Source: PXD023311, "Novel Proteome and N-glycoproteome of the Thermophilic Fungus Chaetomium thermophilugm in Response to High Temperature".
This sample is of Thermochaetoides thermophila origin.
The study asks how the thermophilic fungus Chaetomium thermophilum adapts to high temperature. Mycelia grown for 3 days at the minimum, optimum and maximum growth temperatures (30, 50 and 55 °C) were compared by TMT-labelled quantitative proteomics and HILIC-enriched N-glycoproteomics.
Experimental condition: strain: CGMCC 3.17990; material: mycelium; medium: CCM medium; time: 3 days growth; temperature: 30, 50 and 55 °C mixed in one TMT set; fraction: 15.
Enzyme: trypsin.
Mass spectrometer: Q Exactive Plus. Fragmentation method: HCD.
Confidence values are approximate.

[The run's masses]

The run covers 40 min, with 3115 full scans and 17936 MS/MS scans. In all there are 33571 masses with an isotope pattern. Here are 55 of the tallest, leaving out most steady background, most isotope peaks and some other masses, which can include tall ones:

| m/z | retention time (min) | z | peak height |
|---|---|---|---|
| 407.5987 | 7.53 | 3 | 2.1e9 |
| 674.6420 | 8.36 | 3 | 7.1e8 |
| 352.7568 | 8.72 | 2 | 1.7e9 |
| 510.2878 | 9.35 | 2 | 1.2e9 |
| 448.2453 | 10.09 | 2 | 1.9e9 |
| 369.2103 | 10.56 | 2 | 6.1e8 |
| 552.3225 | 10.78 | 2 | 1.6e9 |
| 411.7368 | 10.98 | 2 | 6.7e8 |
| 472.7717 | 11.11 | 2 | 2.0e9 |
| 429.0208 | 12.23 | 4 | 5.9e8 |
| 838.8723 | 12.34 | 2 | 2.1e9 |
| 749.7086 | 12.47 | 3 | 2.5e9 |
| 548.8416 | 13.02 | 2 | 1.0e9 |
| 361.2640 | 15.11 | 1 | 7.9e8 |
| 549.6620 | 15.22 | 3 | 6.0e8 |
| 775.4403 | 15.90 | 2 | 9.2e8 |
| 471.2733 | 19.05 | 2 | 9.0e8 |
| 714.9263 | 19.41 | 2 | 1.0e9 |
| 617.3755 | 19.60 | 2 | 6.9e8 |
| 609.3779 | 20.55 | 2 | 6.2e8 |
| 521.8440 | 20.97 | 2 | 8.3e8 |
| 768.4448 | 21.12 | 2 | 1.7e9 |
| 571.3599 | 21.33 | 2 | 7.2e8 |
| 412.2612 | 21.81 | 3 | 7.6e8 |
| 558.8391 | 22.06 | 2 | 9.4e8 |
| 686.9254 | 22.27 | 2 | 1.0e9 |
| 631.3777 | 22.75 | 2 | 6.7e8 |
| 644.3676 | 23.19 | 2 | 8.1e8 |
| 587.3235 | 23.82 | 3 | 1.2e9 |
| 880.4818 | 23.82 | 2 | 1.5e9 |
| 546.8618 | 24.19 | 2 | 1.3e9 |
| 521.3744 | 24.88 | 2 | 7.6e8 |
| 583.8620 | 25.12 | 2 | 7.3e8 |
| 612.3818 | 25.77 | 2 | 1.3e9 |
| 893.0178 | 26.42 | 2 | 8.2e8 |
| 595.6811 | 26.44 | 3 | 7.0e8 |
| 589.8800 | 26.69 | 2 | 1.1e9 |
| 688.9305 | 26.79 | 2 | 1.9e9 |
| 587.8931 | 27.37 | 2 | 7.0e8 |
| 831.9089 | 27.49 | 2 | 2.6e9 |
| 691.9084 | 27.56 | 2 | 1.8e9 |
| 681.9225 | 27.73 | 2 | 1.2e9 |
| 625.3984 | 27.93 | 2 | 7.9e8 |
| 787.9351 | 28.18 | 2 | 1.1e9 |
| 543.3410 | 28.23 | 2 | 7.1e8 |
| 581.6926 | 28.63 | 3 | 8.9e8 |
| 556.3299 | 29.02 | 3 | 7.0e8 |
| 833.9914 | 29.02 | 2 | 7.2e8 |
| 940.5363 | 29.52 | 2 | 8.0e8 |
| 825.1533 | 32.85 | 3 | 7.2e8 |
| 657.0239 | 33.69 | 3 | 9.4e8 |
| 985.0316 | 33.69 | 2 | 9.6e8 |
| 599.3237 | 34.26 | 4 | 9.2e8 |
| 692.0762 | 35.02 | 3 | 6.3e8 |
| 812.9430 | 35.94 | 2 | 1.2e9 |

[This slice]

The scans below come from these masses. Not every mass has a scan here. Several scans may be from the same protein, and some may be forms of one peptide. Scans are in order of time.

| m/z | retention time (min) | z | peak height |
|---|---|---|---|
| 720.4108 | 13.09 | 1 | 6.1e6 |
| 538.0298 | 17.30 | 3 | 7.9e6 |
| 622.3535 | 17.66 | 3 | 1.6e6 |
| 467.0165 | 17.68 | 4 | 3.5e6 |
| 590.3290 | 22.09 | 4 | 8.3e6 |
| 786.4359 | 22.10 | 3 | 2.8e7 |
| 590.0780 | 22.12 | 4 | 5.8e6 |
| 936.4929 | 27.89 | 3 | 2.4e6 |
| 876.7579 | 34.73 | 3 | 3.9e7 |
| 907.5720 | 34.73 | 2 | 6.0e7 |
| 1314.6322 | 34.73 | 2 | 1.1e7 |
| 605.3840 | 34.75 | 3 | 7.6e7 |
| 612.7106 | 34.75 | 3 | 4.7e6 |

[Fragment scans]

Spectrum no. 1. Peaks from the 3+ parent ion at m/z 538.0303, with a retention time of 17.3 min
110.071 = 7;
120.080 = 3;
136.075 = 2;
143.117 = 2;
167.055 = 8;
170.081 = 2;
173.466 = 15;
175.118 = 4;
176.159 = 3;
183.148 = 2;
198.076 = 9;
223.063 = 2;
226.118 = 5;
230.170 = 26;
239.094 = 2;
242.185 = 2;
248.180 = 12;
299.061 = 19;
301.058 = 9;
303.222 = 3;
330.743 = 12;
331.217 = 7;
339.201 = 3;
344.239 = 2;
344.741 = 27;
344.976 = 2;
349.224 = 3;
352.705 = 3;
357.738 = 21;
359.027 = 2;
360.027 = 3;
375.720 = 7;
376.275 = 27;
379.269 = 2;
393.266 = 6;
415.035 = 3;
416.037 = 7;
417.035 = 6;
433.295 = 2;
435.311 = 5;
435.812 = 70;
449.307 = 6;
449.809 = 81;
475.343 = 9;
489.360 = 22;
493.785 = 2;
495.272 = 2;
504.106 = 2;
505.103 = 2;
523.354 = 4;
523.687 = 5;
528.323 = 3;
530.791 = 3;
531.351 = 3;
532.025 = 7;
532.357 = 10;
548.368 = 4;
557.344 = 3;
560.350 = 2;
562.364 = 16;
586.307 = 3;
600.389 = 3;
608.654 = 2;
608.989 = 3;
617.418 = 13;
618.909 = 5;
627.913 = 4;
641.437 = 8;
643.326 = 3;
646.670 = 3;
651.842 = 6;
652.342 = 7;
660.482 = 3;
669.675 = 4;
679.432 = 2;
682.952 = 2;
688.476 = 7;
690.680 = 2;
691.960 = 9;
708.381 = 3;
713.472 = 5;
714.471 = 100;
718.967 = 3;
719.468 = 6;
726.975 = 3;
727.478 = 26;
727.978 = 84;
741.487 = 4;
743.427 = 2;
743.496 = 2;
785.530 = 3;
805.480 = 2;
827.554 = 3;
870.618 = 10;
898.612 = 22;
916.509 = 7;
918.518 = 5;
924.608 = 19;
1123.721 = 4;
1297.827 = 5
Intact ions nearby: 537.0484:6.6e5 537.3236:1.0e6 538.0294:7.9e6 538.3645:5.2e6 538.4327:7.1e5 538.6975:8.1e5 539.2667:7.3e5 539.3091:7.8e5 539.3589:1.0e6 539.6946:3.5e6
Identified fragments:
| m/z | ion |
|---|---|
| 376.275 | y1+ |
| 489.360 | y2+ |
| 617.418 | y3+ |
| 714.471 | y4+ |
| 357.738 | y4++ |
| 827.554 | y5+ |
| 924.608 | y6+ |
| 641.437 | y7++ |
| 331.217 | b1+ |
| 688.476 | b2+ |
| 344.741 | b2++ |
| 785.530 | b3+ |
| 393.266 | b3++ |
| 898.612 | b4+ |
| 449.809 | b4++ |
| 1123.721 | b6+ |
| 562.364 | b6++ |
| 618.909 | b7++ |
| 600.389 | y3-NH3+ |
| 349.224 | y4-NH3++ |
| 303.222 | a1+ |
| 660.482 | a2+ |
| 870.618 | a4+ |
| 532.025 | parent-H2O+++ |
| 532.357 | parent-NH3+++ |
| 226.118 | int(PQ) |
| 339.201 | int(IPQ) |
| 230.170 | intact tag |
Putative peptide: [TMT6plex]-TK[TMT6plex]PIPQLK[TMT6plex]
Estimated confidence: near certain, 99%
Protein: Store-operated calcium entry-associated regulatory factor (CTHT_0025700, G0S618, Chaetomium thermophilum)

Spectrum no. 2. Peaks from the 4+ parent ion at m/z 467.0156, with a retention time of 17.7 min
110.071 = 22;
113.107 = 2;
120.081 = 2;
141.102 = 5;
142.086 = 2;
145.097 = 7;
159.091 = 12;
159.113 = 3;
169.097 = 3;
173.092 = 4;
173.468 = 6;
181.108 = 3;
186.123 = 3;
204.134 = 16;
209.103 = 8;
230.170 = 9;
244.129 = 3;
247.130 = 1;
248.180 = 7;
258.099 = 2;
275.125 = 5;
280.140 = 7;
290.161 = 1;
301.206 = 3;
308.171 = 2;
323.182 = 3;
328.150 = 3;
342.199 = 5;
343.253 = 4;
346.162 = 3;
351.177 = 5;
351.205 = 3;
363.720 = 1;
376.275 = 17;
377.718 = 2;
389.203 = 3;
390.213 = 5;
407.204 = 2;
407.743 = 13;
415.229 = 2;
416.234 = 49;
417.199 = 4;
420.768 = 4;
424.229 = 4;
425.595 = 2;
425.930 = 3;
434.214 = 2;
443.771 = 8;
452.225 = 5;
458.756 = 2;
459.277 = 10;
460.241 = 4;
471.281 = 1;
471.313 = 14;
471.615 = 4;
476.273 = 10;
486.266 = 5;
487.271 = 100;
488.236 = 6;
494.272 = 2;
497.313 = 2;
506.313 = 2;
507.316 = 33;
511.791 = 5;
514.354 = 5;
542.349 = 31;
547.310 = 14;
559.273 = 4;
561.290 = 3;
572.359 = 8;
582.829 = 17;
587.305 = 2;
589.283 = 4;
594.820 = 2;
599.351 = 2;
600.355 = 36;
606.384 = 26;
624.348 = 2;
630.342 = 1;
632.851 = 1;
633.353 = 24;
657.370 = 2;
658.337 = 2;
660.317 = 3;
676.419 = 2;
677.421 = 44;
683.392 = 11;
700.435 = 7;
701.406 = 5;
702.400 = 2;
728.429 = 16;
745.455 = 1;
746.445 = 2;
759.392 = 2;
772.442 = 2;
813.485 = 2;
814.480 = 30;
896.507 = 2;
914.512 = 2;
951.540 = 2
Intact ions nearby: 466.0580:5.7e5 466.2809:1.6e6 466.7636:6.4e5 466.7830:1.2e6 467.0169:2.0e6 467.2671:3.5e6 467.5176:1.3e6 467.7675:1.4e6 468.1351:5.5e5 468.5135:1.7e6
Identified fragments:
| m/z | ion |
|---|---|
| 376.275 | y1+ |
| 507.316 | y2+ |
| 606.384 | y3+ |
| 677.421 | y4+ |
| 814.480 | y5+ |
| 407.743 | y5++ |
| 951.540 | y6+ |
| 476.273 | y6++ |
| 511.791 | y7++ |
| 547.310 | y8++ |
| 582.829 | y9++ |
| 633.353 | y10++ |
| 301.206 | b1+ |
| 416.234 | b2+ |
| 487.271 | b3+ |
| 600.355 | b4+ |
| 701.406 | b5+ |
| 772.442 | b6+ |
| 914.512 | b8+ |
| 594.820 | b10++ |
| 630.342 | b11++ |
| 624.348 | y10-H2O++ |
| 683.392 | b5-H2O+ |
| 896.507 | b8-H2O+ |
| 459.277 | a3+ |
| 572.359 | a4+ |
| 145.097 | int(TA-CO) |
| 173.092 | int(TA) |
| 181.108 | int(AH-CO) |
| 209.103 | int(AH) |
| 244.129 | int(TAA) |
| 247.130 | int(HH-CO) |
| 275.125 | int(HH) |
| 280.140 | int(AAH) |
| 308.171 | int(HAV) |
| 346.162 | int(AHH) |
| 351.177 | int(AAAH) |
| 417.199 | int(AAHH) |
| 110.071 | Imm-H |
| 230.170 | intact tag |
Putative peptide: [TMT6plex]-AN[Deamidated]AITAAAHHAVMK[TMT6plex]
Estimated confidence: near certain, 99%
Protein: Xaa-Pro aminopeptidase (CTHT_0021370, G0S3I4, Chaetomium thermophilum)

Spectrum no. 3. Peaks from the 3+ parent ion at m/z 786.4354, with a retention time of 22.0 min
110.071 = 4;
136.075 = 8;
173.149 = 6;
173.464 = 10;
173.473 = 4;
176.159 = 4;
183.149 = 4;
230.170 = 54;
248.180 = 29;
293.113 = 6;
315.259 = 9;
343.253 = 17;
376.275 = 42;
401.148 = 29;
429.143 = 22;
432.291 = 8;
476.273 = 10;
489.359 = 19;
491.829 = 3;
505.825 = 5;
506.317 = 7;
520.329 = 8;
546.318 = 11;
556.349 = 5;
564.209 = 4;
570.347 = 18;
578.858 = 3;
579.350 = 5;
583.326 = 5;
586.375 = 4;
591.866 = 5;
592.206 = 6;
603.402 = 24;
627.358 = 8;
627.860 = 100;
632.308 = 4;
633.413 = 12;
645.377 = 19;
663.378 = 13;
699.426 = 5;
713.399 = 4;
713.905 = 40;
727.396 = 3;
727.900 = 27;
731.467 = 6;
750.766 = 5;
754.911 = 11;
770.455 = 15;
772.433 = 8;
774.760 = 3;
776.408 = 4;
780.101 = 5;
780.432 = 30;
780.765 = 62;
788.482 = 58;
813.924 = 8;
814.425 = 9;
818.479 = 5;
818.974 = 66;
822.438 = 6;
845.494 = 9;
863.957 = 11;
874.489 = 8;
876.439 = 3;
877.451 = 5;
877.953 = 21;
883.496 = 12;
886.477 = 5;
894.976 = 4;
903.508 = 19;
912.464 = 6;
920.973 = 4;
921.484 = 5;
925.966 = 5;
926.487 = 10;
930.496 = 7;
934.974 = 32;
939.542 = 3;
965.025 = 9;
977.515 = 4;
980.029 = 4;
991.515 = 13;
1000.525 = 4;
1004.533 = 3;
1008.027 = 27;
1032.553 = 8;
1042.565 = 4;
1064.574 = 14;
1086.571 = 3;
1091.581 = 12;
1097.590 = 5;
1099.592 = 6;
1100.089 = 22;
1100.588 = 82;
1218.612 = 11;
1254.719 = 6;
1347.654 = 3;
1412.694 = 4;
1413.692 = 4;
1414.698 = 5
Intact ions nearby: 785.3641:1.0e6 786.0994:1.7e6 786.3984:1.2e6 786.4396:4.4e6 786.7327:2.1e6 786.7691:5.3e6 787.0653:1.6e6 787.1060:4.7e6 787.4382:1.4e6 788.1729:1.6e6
Identified fragments:
| m/z | ion |
|---|---|
| 376.275 | y1+ |
| 489.359 | y2+ |
| 603.402 | y3+ |
| 731.467 | y4+ |
| 788.482 | y5+ |
| 903.508 | y6+ |
| 1032.553 | y7+ |
| 1218.612 | y9+ |
| 1347.654 | y10+ |
| 926.487 | y12++ |
| 1008.027 | y13++ |
| 343.253 | b1+ |
| 506.317 | b2+ |
| 432.291 | b3++ |
| 505.825 | b4++ |
| 570.347 | b5++ |
| 1254.719 | b6+ |
| 627.860 | b6++ |
| 663.378 | b7++ |
| 727.900 | b8++ |
| 813.924 | b10++ |
| 877.953 | b11++ |
| 934.974 | b12++ |
| 991.515 | b13++ |
| 586.375 | y3-NH3+ |
| 886.477 | y6-NH3+ |
| 1086.571 | y8-NH3+ |
| 776.408 | b9-H2O++ |
| 925.966 | b12-H2O++ |
| 315.259 | a1+ |
| 780.432 | parent-H2O+++ |
| 780.765 | parent-NH3+++ |
| 136.075 | Imm-Y |
| 230.170 | intact tag |
| 814.425 | b10++ isotope |
Putative peptide: [TMT6plex]-IYK[TMT6plex]FEDAEDGQNIK[TMT6plex]
Estimated confidence: near certain, 99%
Protein: DNA-directed RNA polymerases I, II, and III subunit RPABC3 (CTHT_0033930, G0S625, Chaetomium thermophilum)

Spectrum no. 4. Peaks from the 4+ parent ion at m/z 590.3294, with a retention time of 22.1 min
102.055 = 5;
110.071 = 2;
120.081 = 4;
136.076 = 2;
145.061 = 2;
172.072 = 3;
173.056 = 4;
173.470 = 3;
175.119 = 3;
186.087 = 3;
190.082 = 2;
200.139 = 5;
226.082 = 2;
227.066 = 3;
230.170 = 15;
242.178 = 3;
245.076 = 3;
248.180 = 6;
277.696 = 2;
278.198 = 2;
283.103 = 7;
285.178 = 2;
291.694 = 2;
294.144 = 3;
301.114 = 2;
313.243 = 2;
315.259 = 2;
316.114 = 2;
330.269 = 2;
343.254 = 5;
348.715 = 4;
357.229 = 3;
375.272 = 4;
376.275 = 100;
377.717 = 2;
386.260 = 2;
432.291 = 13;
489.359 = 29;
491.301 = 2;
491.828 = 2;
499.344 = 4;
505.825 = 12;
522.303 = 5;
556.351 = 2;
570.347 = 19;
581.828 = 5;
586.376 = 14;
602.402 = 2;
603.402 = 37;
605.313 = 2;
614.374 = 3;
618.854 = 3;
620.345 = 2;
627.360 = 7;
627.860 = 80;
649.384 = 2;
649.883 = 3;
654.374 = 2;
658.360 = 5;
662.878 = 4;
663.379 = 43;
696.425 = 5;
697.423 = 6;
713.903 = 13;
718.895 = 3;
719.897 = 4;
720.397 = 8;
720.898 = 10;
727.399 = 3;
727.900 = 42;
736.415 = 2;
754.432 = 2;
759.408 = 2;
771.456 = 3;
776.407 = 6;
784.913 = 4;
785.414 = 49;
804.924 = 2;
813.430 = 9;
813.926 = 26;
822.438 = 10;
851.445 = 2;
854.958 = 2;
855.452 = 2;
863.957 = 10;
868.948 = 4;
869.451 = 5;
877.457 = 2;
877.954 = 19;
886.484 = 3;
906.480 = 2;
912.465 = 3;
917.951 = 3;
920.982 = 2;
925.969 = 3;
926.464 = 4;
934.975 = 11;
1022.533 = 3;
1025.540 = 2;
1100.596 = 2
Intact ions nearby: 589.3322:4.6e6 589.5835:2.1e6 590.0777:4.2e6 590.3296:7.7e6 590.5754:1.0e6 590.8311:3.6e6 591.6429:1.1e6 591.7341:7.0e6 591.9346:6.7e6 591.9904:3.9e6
Identified fragments:
| m/z | ion |
|---|---|
| 376.275 | y1+ |
| 489.359 | y2+ |
| 603.402 | y3+ |
| 343.254 | b1+ |
| 432.291 | b3++ |
| 505.825 | b4++ |
| 570.347 | b5++ |
| 627.860 | b6++ |
| 663.379 | b7++ |
| 727.900 | b8++ |
| 785.414 | b9++ |
| 813.926 | b10++ |
| 877.954 | b11++ |
| 934.975 | b12++ |
| 586.376 | y3-NH3+ |
| 771.456 | y5-NH3+ |
| 886.484 | y6-NH3+ |
| 618.854 | b6-H2O++ |
| 654.374 | b7-H2O++ |
| 718.895 | b8-H2O++ |
| 776.407 | b9-H2O++ |
| 804.924 | b10-H2O++ |
| 868.948 | b11-H2O++ |
| 925.969 | b12-H2O++ |
| 926.464 | b12-NH3++ |
| 315.259 | a1+ |
| 145.061 | int(DG-CO) |
| 173.056 | int(DG) |
| 186.087 | int(GQ) |
| 227.066 | int(ED-H2O) |
| 245.076 | int(ED) |
| 301.114 | int(DGQ) |
| 316.114 | int(EDA) |
| 102.055 | Imm-E |
| 120.081 | Imm-F |
| 136.076 | Imm-Y |
| 230.170 | intact tag |
| 869.451 | b11-H2O++ isotope |
Putative peptide: [TMT6plex]-IYK[TMT6plex]FEDAEDGQNIK[TMT6plex] via the M+1 peak
Estimated confidence: near certain, 99%
Protein: DNA-directed RNA polymerases I, II, and III subunit RPABC3 (CTHT_0033930, G0S625, Chaetomium thermophilum)

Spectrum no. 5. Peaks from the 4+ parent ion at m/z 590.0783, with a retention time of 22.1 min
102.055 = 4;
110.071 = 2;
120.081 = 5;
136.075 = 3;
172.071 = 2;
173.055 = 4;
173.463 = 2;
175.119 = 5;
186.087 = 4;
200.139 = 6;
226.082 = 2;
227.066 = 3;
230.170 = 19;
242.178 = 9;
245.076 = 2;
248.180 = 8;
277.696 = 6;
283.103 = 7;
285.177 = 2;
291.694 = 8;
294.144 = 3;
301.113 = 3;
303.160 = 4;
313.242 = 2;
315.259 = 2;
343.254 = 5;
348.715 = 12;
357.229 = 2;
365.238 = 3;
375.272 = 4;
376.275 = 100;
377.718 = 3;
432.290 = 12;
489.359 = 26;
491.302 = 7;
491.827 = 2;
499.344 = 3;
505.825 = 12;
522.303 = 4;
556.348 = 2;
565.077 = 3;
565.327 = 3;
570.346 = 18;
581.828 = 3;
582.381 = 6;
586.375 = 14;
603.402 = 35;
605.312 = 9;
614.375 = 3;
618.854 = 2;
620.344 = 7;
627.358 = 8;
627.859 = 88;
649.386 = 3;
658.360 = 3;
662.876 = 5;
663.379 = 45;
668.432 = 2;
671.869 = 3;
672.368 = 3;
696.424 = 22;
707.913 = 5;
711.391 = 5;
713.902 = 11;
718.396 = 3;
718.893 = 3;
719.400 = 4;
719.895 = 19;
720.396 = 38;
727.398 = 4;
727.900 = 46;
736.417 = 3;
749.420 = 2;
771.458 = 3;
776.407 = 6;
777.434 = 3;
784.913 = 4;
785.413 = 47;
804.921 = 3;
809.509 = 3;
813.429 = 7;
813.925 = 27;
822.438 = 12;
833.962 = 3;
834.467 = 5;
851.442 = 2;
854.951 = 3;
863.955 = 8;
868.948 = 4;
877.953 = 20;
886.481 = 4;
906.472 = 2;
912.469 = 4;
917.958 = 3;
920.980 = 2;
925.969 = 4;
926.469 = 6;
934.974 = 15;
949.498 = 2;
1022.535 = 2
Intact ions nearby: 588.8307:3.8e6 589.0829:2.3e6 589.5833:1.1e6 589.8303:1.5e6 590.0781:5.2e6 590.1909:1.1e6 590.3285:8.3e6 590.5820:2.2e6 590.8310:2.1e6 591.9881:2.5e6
Same neutral mass as scan 3, in a different charge state and at about the same time. Shared peaks include scan 3's b7++, b8++, b10++, b11++, b12++, y1+, y2+ and y3+.
Identified fragments:
| m/z | ion |
|---|---|
| 376.275 | y1+ |
| 489.359 | y2+ |
| 603.402 | y3+ |
| 343.254 | b1+ |
| 432.290 | b3++ |
| 505.825 | b4++ |
| 570.346 | b5++ |
| 627.859 | b6++ |
| 663.379 | b7++ |
| 727.900 | b8++ |
| 785.413 | b9++ |
| 813.925 | b10++ |
| 877.953 | b11++ |
| 934.974 | b12++ |
| 586.375 | y3-NH3+ |
| 771.458 | y5-NH3+ |
| 886.481 | y6-NH3+ |
| 618.854 | b6-H2O++ |
| 718.893 | b8-H2O++ |
| 776.407 | b9-H2O++ |
| 804.921 | b10-H2O++ |
| 868.948 | b11-H2O++ |
| 925.969 | b12-H2O++ |
| 926.469 | b12-NH3++ |
| 315.259 | a1+ |
| 173.055 | int(DG) |
| 186.087 | int(GQ) |
| 227.066 | int(ED-H2O) |
| 245.076 | int(ED) |
| 301.113 | int(DGQ) |
| 102.055 | Imm-E |
| 120.081 | Imm-F |
| 136.075 | Imm-Y |
| 230.170 | intact tag |
| 719.400 | b8-H2O++ isotope |
Putative peptide: [TMT6plex]-IYK[TMT6plex]FEDAEDGQNIK[TMT6plex]
Estimated confidence: near certain, 99%
Protein: DNA-directed RNA polymerases I, II, and III subunit RPABC3 (CTHT_0033930, G0S625, Chaetomium thermophilum)

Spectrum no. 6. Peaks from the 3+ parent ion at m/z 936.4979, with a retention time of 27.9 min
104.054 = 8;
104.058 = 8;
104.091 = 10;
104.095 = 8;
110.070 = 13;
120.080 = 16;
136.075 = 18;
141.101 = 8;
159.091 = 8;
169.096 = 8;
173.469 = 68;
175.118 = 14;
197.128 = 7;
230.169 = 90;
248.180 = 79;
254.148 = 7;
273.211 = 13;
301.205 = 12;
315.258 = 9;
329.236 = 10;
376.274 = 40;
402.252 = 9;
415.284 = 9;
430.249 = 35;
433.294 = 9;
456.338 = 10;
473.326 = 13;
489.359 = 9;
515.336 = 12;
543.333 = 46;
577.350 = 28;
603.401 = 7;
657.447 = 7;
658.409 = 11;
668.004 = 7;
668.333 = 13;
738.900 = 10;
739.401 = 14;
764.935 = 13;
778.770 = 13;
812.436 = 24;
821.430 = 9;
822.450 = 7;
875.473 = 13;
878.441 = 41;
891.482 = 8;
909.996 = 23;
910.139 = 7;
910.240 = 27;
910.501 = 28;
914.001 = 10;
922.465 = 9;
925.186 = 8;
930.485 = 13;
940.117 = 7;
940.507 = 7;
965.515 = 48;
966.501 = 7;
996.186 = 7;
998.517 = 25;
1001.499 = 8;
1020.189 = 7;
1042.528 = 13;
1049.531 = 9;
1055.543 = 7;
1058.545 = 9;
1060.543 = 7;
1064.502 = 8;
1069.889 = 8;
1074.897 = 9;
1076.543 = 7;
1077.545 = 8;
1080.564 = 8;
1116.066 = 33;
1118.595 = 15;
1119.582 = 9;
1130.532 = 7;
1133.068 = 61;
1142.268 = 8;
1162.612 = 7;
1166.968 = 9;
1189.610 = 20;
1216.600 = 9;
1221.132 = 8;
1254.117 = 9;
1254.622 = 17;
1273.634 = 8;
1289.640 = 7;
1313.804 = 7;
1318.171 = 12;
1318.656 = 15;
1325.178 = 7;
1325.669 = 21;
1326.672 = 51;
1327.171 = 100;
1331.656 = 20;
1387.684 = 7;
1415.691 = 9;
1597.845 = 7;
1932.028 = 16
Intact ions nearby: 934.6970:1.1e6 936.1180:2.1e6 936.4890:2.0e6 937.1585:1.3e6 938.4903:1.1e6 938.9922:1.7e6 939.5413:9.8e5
Identified fragments:
| m/z | ion |
|---|---|
| 376.274 | y1+ |
| 433.294 | y2+ |
| 577.350 | y4+ |
| 878.441 | y7+ |
| 1064.502 | y9+ |
| 1331.656 | y12+ |
| 998.517 | y17++ |
| 1133.068 | y20++ |
| 1189.610 | y21++ |
| 1254.117 | y22++ |
| 301.205 | b1+ |
| 430.249 | b2+ |
| 543.333 | b3+ |
| 812.436 | b6+ |
| 1060.543 | b8+ |
| 738.900 | b11++ |
| 965.515 | b16++ |
| 1058.545 | b18++ |
| 1116.066 | b19++ |
| 1216.600 | b22++ |
| 415.284 | y2-H2O+ |
| 1042.528 | b8-H2O+ |
| 1049.531 | b18-H2O++ |
| 273.211 | a1+ |
| 402.252 | a2+ |
| 515.336 | a3+ |
| 930.485 | parent-H2O+++ |
| 120.080 | Imm-F |
| 230.169 | intact tag |
| 739.401 | b11++ isotope |
| 1254.622 | y22++ isotope |
Putative peptide: [TMT6plex]-AELPGDFTFIRPAVADGEDSGGK[TMT6plex]
Estimated confidence: very likely, 90%
Protein: Uncharacterized protein (CTHT_0000440, G0RXU7, Chaetomium thermophilum)

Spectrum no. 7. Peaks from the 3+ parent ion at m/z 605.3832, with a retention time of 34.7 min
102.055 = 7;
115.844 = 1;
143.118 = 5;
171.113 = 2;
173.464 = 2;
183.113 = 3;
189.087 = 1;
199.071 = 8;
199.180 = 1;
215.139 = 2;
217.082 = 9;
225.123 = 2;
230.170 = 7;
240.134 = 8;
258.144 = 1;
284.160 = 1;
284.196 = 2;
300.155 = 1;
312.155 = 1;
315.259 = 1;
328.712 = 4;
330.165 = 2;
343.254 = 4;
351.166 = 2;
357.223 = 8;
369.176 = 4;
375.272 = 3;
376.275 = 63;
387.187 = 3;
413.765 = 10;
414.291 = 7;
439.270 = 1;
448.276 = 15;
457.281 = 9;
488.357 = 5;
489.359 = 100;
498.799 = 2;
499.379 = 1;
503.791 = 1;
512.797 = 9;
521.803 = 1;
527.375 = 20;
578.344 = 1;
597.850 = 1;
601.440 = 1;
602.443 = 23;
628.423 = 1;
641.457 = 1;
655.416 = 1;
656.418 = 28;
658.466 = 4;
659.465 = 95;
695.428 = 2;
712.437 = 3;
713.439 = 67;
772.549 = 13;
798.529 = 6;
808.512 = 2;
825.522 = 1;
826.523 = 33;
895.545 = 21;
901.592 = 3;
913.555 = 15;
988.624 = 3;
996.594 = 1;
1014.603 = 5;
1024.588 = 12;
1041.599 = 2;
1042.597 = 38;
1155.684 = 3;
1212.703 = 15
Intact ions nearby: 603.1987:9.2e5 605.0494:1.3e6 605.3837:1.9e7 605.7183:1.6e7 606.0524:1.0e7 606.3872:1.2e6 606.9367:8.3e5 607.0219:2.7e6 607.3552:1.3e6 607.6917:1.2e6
Identified fragments:
| m/z | ion |
|---|---|
| 376.275 | y1+ |
| 489.359 | y2+ |
| 602.443 | y3+ |
| 659.465 | y4+ |
| 772.549 | y5+ |
| 901.592 | y6+ |
| 988.624 | y7+ |
| 343.254 | b1+ |
| 414.291 | b2+ |
| 527.375 | b3+ |
| 656.418 | b4+ |
| 713.439 | b5+ |
| 826.523 | b6+ |
| 913.555 | b7+ |
| 1042.597 | b8+ |
| 1155.684 | b9+ |
| 1212.703 | b10+ |
| 641.457 | y4-H2O+ |
| 695.428 | b5-H2O+ |
| 808.512 | b6-H2O+ |
| 895.545 | b7-H2O+ |
| 1024.588 | b8-H2O+ |
| 315.259 | a1+ |
| 499.379 | a3+ |
| 628.423 | a4+ |
| 798.529 | a6+ |
| 1014.603 | a8+ |
| 143.118 | int(GL-CO) |
| 171.113 | int(GL) |
| 189.087 | int(SE-CO) |
| 199.071 | int(SE-H2O) |
| 217.082 | int(SE) |
| 240.134 | int(GLS-H2O) |
| 258.144 | int(GLS) |
| 284.196 | int(LGI) |
| 300.155 | int(IEG) |
| 312.155 | int(LSE-H2O) |
| 330.165 | int(LSE) |
| 387.187 | int(EGLS) |
| 102.055 | Imm-E |
| 230.170 | intact tag |
Putative peptide: [TMT6plex]-IAIEGLSELGILK[TMT6plex]
Estimated confidence: near certain, 99%
Protein: Xaa-Pro aminopeptidase (CTHT_0021370, G0S3I4, Chaetomium thermophilum)

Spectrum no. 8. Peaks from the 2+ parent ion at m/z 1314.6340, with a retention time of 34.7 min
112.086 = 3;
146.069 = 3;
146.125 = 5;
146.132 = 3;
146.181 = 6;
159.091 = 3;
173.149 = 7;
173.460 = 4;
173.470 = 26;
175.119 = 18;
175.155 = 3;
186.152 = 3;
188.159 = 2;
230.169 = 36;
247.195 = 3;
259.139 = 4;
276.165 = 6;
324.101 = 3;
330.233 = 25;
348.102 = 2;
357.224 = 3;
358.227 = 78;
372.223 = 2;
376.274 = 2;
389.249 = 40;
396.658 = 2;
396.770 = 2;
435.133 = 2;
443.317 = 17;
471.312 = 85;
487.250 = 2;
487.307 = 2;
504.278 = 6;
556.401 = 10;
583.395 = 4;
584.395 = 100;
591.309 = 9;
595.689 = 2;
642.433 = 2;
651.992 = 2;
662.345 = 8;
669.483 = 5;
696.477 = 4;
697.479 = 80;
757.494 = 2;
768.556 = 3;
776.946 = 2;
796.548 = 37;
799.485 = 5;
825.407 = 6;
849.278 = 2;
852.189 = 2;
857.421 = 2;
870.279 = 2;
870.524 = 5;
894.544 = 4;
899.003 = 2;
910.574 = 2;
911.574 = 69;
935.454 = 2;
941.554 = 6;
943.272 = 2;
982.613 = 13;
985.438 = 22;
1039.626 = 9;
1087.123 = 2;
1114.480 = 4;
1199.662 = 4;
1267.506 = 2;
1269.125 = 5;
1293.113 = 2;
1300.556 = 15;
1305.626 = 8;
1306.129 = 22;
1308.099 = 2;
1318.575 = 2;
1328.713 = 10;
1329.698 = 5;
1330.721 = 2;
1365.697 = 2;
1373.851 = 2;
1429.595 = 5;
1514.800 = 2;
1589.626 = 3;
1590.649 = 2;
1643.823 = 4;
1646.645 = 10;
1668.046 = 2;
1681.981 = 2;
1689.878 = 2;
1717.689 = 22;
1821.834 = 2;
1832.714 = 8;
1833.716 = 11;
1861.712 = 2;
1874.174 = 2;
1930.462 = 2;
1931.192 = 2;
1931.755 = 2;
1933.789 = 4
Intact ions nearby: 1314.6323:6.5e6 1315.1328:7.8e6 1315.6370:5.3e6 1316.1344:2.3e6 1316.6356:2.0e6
Identified fragments:
| m/z | ion |
|---|---|
| 175.119 | y1+ |
| 276.165 | y2+ |
| 389.249 | y3+ |
| 504.278 | y4+ |
| 591.309 | y5+ |
| 662.345 | y6+ |
| 825.407 | y7+ |
| 985.438 | y8+ |
| 1114.480 | y9+ |
| 1300.556 | y10+ |
| 1429.595 | y11+ |
| 1589.626 | y12+ |
| 1646.645 | y13+ |
| 1717.689 | y14+ |
| 1832.714 | y15+ |
| 358.227 | b1+ |
| 471.312 | b2+ |
| 584.395 | b3+ |
| 697.479 | b4+ |
| 796.548 | b5+ |
| 911.574 | b6+ |
| 982.613 | b7+ |
| 1039.626 | b8+ |
| 1199.662 | b9+ |
| 1328.713 | b10+ |
| 1643.823 | b12+ |
| 259.139 | y2-NH3+ |
| 372.223 | y3-NH3+ |
| 487.250 | y4-NH3+ |
| 894.544 | b6-NH3+ |
| 330.233 | a1+ |
| 443.317 | a2+ |
| 556.401 | a3+ |
| 669.483 | a4+ |
| 768.556 | a5+ |
| 1305.626 | parent-H2O++ |
| 1306.129 | parent-NH3++ |
| 324.101 | int(C[Carbamidomethyl]Y) |
| 112.086 | Imm-R-NH3 |
| 159.091 | Imm-W |
| 230.169 | intact tag |
| 1833.716 | y15+ isotope |
Putative peptide: [TMT6plex]-QLLLVDAGC[Carbamidomethyl]EWEC[Carbamidomethyl]YASDITR
Estimated confidence: near certain, 99%
Protein: Xaa-Pro aminopeptidase (CTHT_0021370, G0S3I4, Chaetomium thermophilum)

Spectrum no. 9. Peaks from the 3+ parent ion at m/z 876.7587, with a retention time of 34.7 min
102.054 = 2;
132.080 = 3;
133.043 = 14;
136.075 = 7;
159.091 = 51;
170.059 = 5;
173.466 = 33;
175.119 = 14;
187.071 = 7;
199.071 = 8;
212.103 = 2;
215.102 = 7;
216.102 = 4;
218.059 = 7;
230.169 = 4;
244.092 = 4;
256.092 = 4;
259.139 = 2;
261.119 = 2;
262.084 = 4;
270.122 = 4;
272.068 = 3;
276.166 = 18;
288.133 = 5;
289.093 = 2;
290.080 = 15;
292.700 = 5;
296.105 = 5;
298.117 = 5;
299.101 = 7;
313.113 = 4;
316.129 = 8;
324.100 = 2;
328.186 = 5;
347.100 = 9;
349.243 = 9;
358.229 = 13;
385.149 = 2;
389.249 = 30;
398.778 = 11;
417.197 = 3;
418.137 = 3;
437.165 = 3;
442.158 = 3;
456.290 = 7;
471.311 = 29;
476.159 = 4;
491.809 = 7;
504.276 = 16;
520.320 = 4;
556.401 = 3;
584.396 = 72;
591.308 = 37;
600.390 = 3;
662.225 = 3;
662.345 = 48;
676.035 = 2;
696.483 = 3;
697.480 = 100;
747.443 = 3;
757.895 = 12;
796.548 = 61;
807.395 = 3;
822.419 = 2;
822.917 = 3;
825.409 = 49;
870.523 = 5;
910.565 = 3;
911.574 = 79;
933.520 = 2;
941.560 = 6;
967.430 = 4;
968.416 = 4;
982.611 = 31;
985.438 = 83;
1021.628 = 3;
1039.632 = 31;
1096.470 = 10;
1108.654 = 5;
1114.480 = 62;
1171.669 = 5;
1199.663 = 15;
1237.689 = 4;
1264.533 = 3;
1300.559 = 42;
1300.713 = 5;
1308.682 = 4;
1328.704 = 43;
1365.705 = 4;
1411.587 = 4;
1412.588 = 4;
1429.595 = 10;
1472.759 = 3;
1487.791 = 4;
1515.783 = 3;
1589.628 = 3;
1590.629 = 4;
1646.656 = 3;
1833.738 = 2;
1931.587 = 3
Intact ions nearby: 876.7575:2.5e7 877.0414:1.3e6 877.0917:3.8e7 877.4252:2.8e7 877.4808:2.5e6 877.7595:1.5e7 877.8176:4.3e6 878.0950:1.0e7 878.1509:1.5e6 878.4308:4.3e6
Same neutral mass as scan 8, at another charge and at about the same time. Recurring here: that scan's y6+, y7+, y8+, y9+, y10+, y11+, y12+ and y13+.
Identified fragments:
| m/z | ion |
|---|---|
| 175.119 | y1+ |
| 276.166 | y2+ |
| 389.249 | y3+ |
| 504.276 | y4+ |
| 591.308 | y5+ |
| 662.345 | y6+ |
| 825.409 | y7+ |
| 985.438 | y8+ |
| 1114.480 | y9+ |
| 1300.559 | y10+ |
| 1429.595 | y11+ |
| 1589.628 | y12+ |
| 1646.656 | y13+ |
| 358.229 | b1+ |
| 471.311 | b2+ |
| 584.396 | b3+ |
| 697.480 | b4+ |
| 796.548 | b5+ |
| 911.574 | b6+ |
| 982.611 | b7+ |
| 1039.632 | b8+ |
| 1199.663 | b9+ |
| 1328.704 | b10+ |
| 259.139 | y2-NH3+ |
| 807.395 | y7-H2O+ |
| 967.430 | y8-H2O+ |
| 968.416 | y8-NH3+ |
| 1096.470 | y9-H2O+ |
| 1411.587 | y11-H2O+ |
| 1021.628 | b8-H2O+ |
| 556.401 | a3+ |
| 1171.669 | a9+ |
| 1300.713 | a10+ |
| 187.071 | int(DA) |
| 215.102 | int(VD) |
| 218.059 | int(GC[Carbamidomethyl]) |
| 244.092 | int(DAG) |
| 262.084 | int(C[Carbamidomethyl]E-CO) |
| 272.068 | int(C[Carbamidomethyl]E-H2O) |
| 288.133 | int(EW-CO) |
| 289.093 | int(AGC[Carbamidomethyl]) |
| 290.080 | int(C[Carbamidomethyl]E) |
| 296.105 | int(C[Carbamidomethyl]Y-CO) |
| 298.117 | int(EW-H2O) |
| 316.129 | int(EW) |
| 324.100 | int(C[Carbamidomethyl]Y) |
| 328.186 | int(LVD) |
| 347.100 | int(GC[Carbamidomethyl]E) |
| 417.197 | int(SDIT) |
| 418.137 | int(AGC[Carbamidomethyl]E) |
| 437.165 | int(YASD) |
| 476.159 | int(C[Carbamidomethyl]EW) |
| 102.054 | Imm-E |
| 133.043 | Imm-C(cam) |
| 136.075 | Imm-Y |
| 159.091 | Imm-W |
| 230.169 | intact tag |
| 1412.588 | y11-H2O+ isotope |
| 1590.629 | y12+ isotope |
Putative peptide: [TMT6plex]-QLLLVDAGC[Carbamidomethyl]EWEC[Carbamidomethyl]YASDITR
Estimated confidence: near certain, 99%
Protein: Xaa-Pro aminopeptidase (CTHT_0021370, G0S3I4, Chaetomium thermophilum)
Looks chimeric with: [TMT6plex]-SGILAQAAPNIGPMFWEEIK[TMT6plex] [z=3] - b4+ 600.390, y4+ 747.443, b7+ 870.523, y5+ 933.520, b8+ 941.560, y8+ 1308.682, y9+ 1365.705

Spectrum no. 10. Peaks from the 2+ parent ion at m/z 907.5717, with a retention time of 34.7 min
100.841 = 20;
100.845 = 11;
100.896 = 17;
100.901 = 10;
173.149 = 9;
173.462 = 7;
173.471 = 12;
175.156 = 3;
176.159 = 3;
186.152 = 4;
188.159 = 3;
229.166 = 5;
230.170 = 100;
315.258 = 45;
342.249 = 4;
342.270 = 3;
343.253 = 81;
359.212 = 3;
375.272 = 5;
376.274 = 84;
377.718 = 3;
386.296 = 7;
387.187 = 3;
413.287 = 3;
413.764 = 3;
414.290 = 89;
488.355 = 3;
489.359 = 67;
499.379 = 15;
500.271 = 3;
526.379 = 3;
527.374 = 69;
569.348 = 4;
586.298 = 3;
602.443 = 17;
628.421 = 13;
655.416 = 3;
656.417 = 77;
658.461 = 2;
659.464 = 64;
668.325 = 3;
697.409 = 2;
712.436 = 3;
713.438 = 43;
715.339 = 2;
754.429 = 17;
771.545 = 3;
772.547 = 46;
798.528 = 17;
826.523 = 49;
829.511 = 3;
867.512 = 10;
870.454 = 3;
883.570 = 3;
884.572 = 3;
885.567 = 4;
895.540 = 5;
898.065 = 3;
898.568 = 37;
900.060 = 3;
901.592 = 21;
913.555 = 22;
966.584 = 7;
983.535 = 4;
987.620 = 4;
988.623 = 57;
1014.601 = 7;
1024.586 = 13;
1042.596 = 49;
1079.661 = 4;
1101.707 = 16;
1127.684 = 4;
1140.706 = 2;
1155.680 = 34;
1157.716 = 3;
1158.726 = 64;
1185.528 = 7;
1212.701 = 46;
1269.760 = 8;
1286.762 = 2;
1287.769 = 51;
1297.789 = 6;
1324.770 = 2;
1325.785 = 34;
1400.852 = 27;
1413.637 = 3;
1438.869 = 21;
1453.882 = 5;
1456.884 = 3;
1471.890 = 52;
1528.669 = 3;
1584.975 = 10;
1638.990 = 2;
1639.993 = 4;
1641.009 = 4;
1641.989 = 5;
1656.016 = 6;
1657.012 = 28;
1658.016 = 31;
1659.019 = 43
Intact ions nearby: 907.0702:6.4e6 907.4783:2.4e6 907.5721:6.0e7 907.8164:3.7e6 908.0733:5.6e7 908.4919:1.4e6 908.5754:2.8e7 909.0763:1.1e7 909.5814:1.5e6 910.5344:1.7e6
The same neutral mass as scan 7, at another charge and at about the same time. Recurring here: that scan's b10+, y1+, y2+, y3+, y4+, y5+, y6+ and y7+.
Identified fragments:
| m/z | ion |
|---|---|
| 376.274 | y1+ |
| 489.359 | y2+ |
| 602.443 | y3+ |
| 659.464 | y4+ |
| 772.547 | y5+ |
| 901.592 | y6+ |
| 988.623 | y7+ |
| 1101.707 | y8+ |
| 1158.726 | y9+ |
| 1287.769 | y10+ |
| 1400.852 | y11+ |
| 1471.890 | y12+ |
| 343.253 | b1+ |
| 414.290 | b2+ |
| 527.374 | b3+ |
| 656.417 | b4+ |
| 713.438 | b5+ |
| 826.523 | b6+ |
| 913.555 | b7+ |
| 1042.596 | b8+ |
| 1155.680 | b9+ |
| 1212.701 | b10+ |
| 1325.785 | b11+ |
| 1438.869 | b12+ |
| 884.572 | y6-NH3+ |
| 1140.706 | y9-H2O+ |
| 1269.760 | y10-H2O+ |
| 1453.882 | y12-H2O+ |
| 895.540 | b7-H2O+ |
| 1024.586 | b8-H2O+ |
| 315.258 | a1+ |
| 386.296 | a2+ |
| 499.379 | a3+ |
| 628.421 | a4+ |
| 798.528 | a6+ |
| 1014.601 | a8+ |
| 1127.684 | a9+ |
| 1297.789 | a11+ |
| 898.568 | parent-H2O++ |
| 387.187 | int(EGLS) |
| 230.170 | intact tag |
Putative peptide: [TMT6plex]-IAIEGLSELGILK[TMT6plex]
Estimated confidence: near certain, 99%
Protein: Xaa-Pro aminopeptidase (CTHT_0021370, G0S3I4, Chaetomium thermophilum)

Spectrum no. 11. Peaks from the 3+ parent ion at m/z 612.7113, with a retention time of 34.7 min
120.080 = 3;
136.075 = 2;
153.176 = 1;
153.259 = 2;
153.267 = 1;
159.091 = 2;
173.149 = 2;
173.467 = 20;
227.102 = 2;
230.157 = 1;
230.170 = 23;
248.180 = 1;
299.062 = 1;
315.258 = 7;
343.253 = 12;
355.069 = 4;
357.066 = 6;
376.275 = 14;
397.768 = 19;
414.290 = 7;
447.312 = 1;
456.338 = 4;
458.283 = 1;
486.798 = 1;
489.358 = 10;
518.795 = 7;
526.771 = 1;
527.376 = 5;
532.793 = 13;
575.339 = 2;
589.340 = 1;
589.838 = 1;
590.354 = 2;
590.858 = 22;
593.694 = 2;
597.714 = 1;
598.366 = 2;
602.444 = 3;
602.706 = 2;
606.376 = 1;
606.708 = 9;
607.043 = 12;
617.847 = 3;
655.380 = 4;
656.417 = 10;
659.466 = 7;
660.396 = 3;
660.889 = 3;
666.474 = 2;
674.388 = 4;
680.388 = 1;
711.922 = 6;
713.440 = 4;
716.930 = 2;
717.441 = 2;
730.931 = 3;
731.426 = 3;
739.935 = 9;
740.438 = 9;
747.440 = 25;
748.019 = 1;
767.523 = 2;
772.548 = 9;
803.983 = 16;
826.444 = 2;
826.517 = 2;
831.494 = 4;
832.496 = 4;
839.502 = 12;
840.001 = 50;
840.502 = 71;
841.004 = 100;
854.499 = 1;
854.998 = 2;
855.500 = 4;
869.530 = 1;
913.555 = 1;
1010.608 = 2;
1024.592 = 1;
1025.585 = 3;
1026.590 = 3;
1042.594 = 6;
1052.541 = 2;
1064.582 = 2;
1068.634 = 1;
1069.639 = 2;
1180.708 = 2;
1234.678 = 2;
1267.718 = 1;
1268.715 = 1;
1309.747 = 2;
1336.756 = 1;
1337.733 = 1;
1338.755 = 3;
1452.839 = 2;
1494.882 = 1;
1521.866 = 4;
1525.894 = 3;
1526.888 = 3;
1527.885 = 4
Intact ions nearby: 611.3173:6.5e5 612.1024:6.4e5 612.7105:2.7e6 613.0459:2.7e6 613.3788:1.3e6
Compared with scan 10, the neutral mass is about 21.98 Da heavier. Recurring here: that scan's b5+, b6+, b7+, y1+, y2+, y3+, y4+ and y5+. Moved by the same mass: that scan's b8+ to 1064.582, b10+ to 1234.678, y7+ to 1010.608, y9+ to 1180.708, y10+ to 1309.747.
Identified fragments:
| m/z | ion |
|---|---|
| 376.275 | y1+ |
| 489.358 | y2+ |
| 602.444 | y3+ |
| 659.466 | y4+ |
| 772.548 | y5+ |
| 1010.608 | y7+ |
| 1180.708 | y9+ |
| 590.858 | y9++ |
| 1309.747 | y10+ |
| 655.380 | y10++ |
| 711.922 | y11++ |
| 747.440 | y12++ |
| 343.253 | b1+ |
| 414.290 | b2+ |
| 527.376 | b3+ |
| 656.417 | b4+ |
| 713.440 | b5+ |
| 826.517 | b6+ |
| 913.555 | b7+ |
| 1064.582 | b8+ |
| 1234.678 | b10+ |
| 315.258 | a1+ |
| 606.708 | parent-H2O+++ |
| 607.043 | parent-NH3+++ |
| 230.170 | intact tag |
Putative peptide: [TMT6plex]-IAIEGLSELGILK[TMT6plex] with a sodium ion in place of a proton (+21.982 Da); the site is not settled
Estimated confidence: very likely, 90%
Protein: Xaa-Pro aminopeptidase (CTHT_0021370, G0S3I4, Chaetomium thermophilum)

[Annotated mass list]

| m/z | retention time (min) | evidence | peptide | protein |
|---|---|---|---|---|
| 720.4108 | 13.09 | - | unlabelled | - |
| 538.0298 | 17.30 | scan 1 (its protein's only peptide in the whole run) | [TMT6plex]-TK[TMT6plex]PIPQLK[TMT6plex] | Store-operated calcium entry-associated regulatory factor (G0S618) (rests on one peptide) |
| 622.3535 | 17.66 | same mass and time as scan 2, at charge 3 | [TMT6plex]-AN[Deamidated]AITAAAHHAVMK[TMT6plex] | Xaa-Pro aminopeptidase (G0S3I4) |
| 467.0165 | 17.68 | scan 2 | [TMT6plex]-AN[Deamidated]AITAAAHHAVMK[TMT6plex] | Xaa-Pro aminopeptidase (G0S3I4) |
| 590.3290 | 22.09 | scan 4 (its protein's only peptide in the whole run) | [TMT6plex]-IYK[TMT6plex]FEDAEDGQNIK[TMT6plex] via the M+1 peak | DNA-directed RNA polymerases I, II, and III subunit RPABC3 (G0S625) (rests on one peptide) |
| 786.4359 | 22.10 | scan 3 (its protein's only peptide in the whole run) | [TMT6plex]-IYK[TMT6plex]FEDAEDGQNIK[TMT6plex] | DNA-directed RNA polymerases I, II, and III subunit RPABC3 (G0S625) (rests on one peptide) |
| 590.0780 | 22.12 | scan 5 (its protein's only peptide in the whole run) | [TMT6plex]-IYK[TMT6plex]FEDAEDGQNIK[TMT6plex] | DNA-directed RNA polymerases I, II, and III subunit RPABC3 (G0S625) (rests on one peptide) |
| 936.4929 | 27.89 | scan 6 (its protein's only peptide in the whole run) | [TMT6plex]-AELPGDFTFIRPAVADGEDSGGK[TMT6plex] | Uncharacterized protein (G0RXU7) (rests on one peptide) |
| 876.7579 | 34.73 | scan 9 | [TMT6plex]-QLLLVDAGC[Carbamidomethyl]EWEC[Carbamidomethyl]YASDITR | Xaa-Pro aminopeptidase (G0S3I4) |
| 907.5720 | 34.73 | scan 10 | [TMT6plex]-IAIEGLSELGILK[TMT6plex] | Xaa-Pro aminopeptidase (G0S3I4) |
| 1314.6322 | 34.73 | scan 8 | [TMT6plex]-QLLLVDAGC[Carbamidomethyl]EWEC[Carbamidomethyl]YASDITR | Xaa-Pro aminopeptidase (G0S3I4) |
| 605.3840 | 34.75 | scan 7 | [TMT6plex]-IAIEGLSELGILK[TMT6plex] | Xaa-Pro aminopeptidase (G0S3I4) |
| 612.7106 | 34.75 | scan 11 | [TMT6plex]-IAIEGLSELGILK[TMT6plex] and a sodium ion in place of a proton (+21.982 Da), position not fixed by the fragments | Xaa-Pro aminopeptidase (G0S3I4) |

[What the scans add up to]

- Scans 2, 7, 8, 9, 10 and 11: 3 peptides of Xaa-Pro aminopeptidase (CTHT_0021370, G0S3I4, Chaetomium thermophilum). These scans cover residues 189-202, 257-276 and 322-334 of its 466 residues.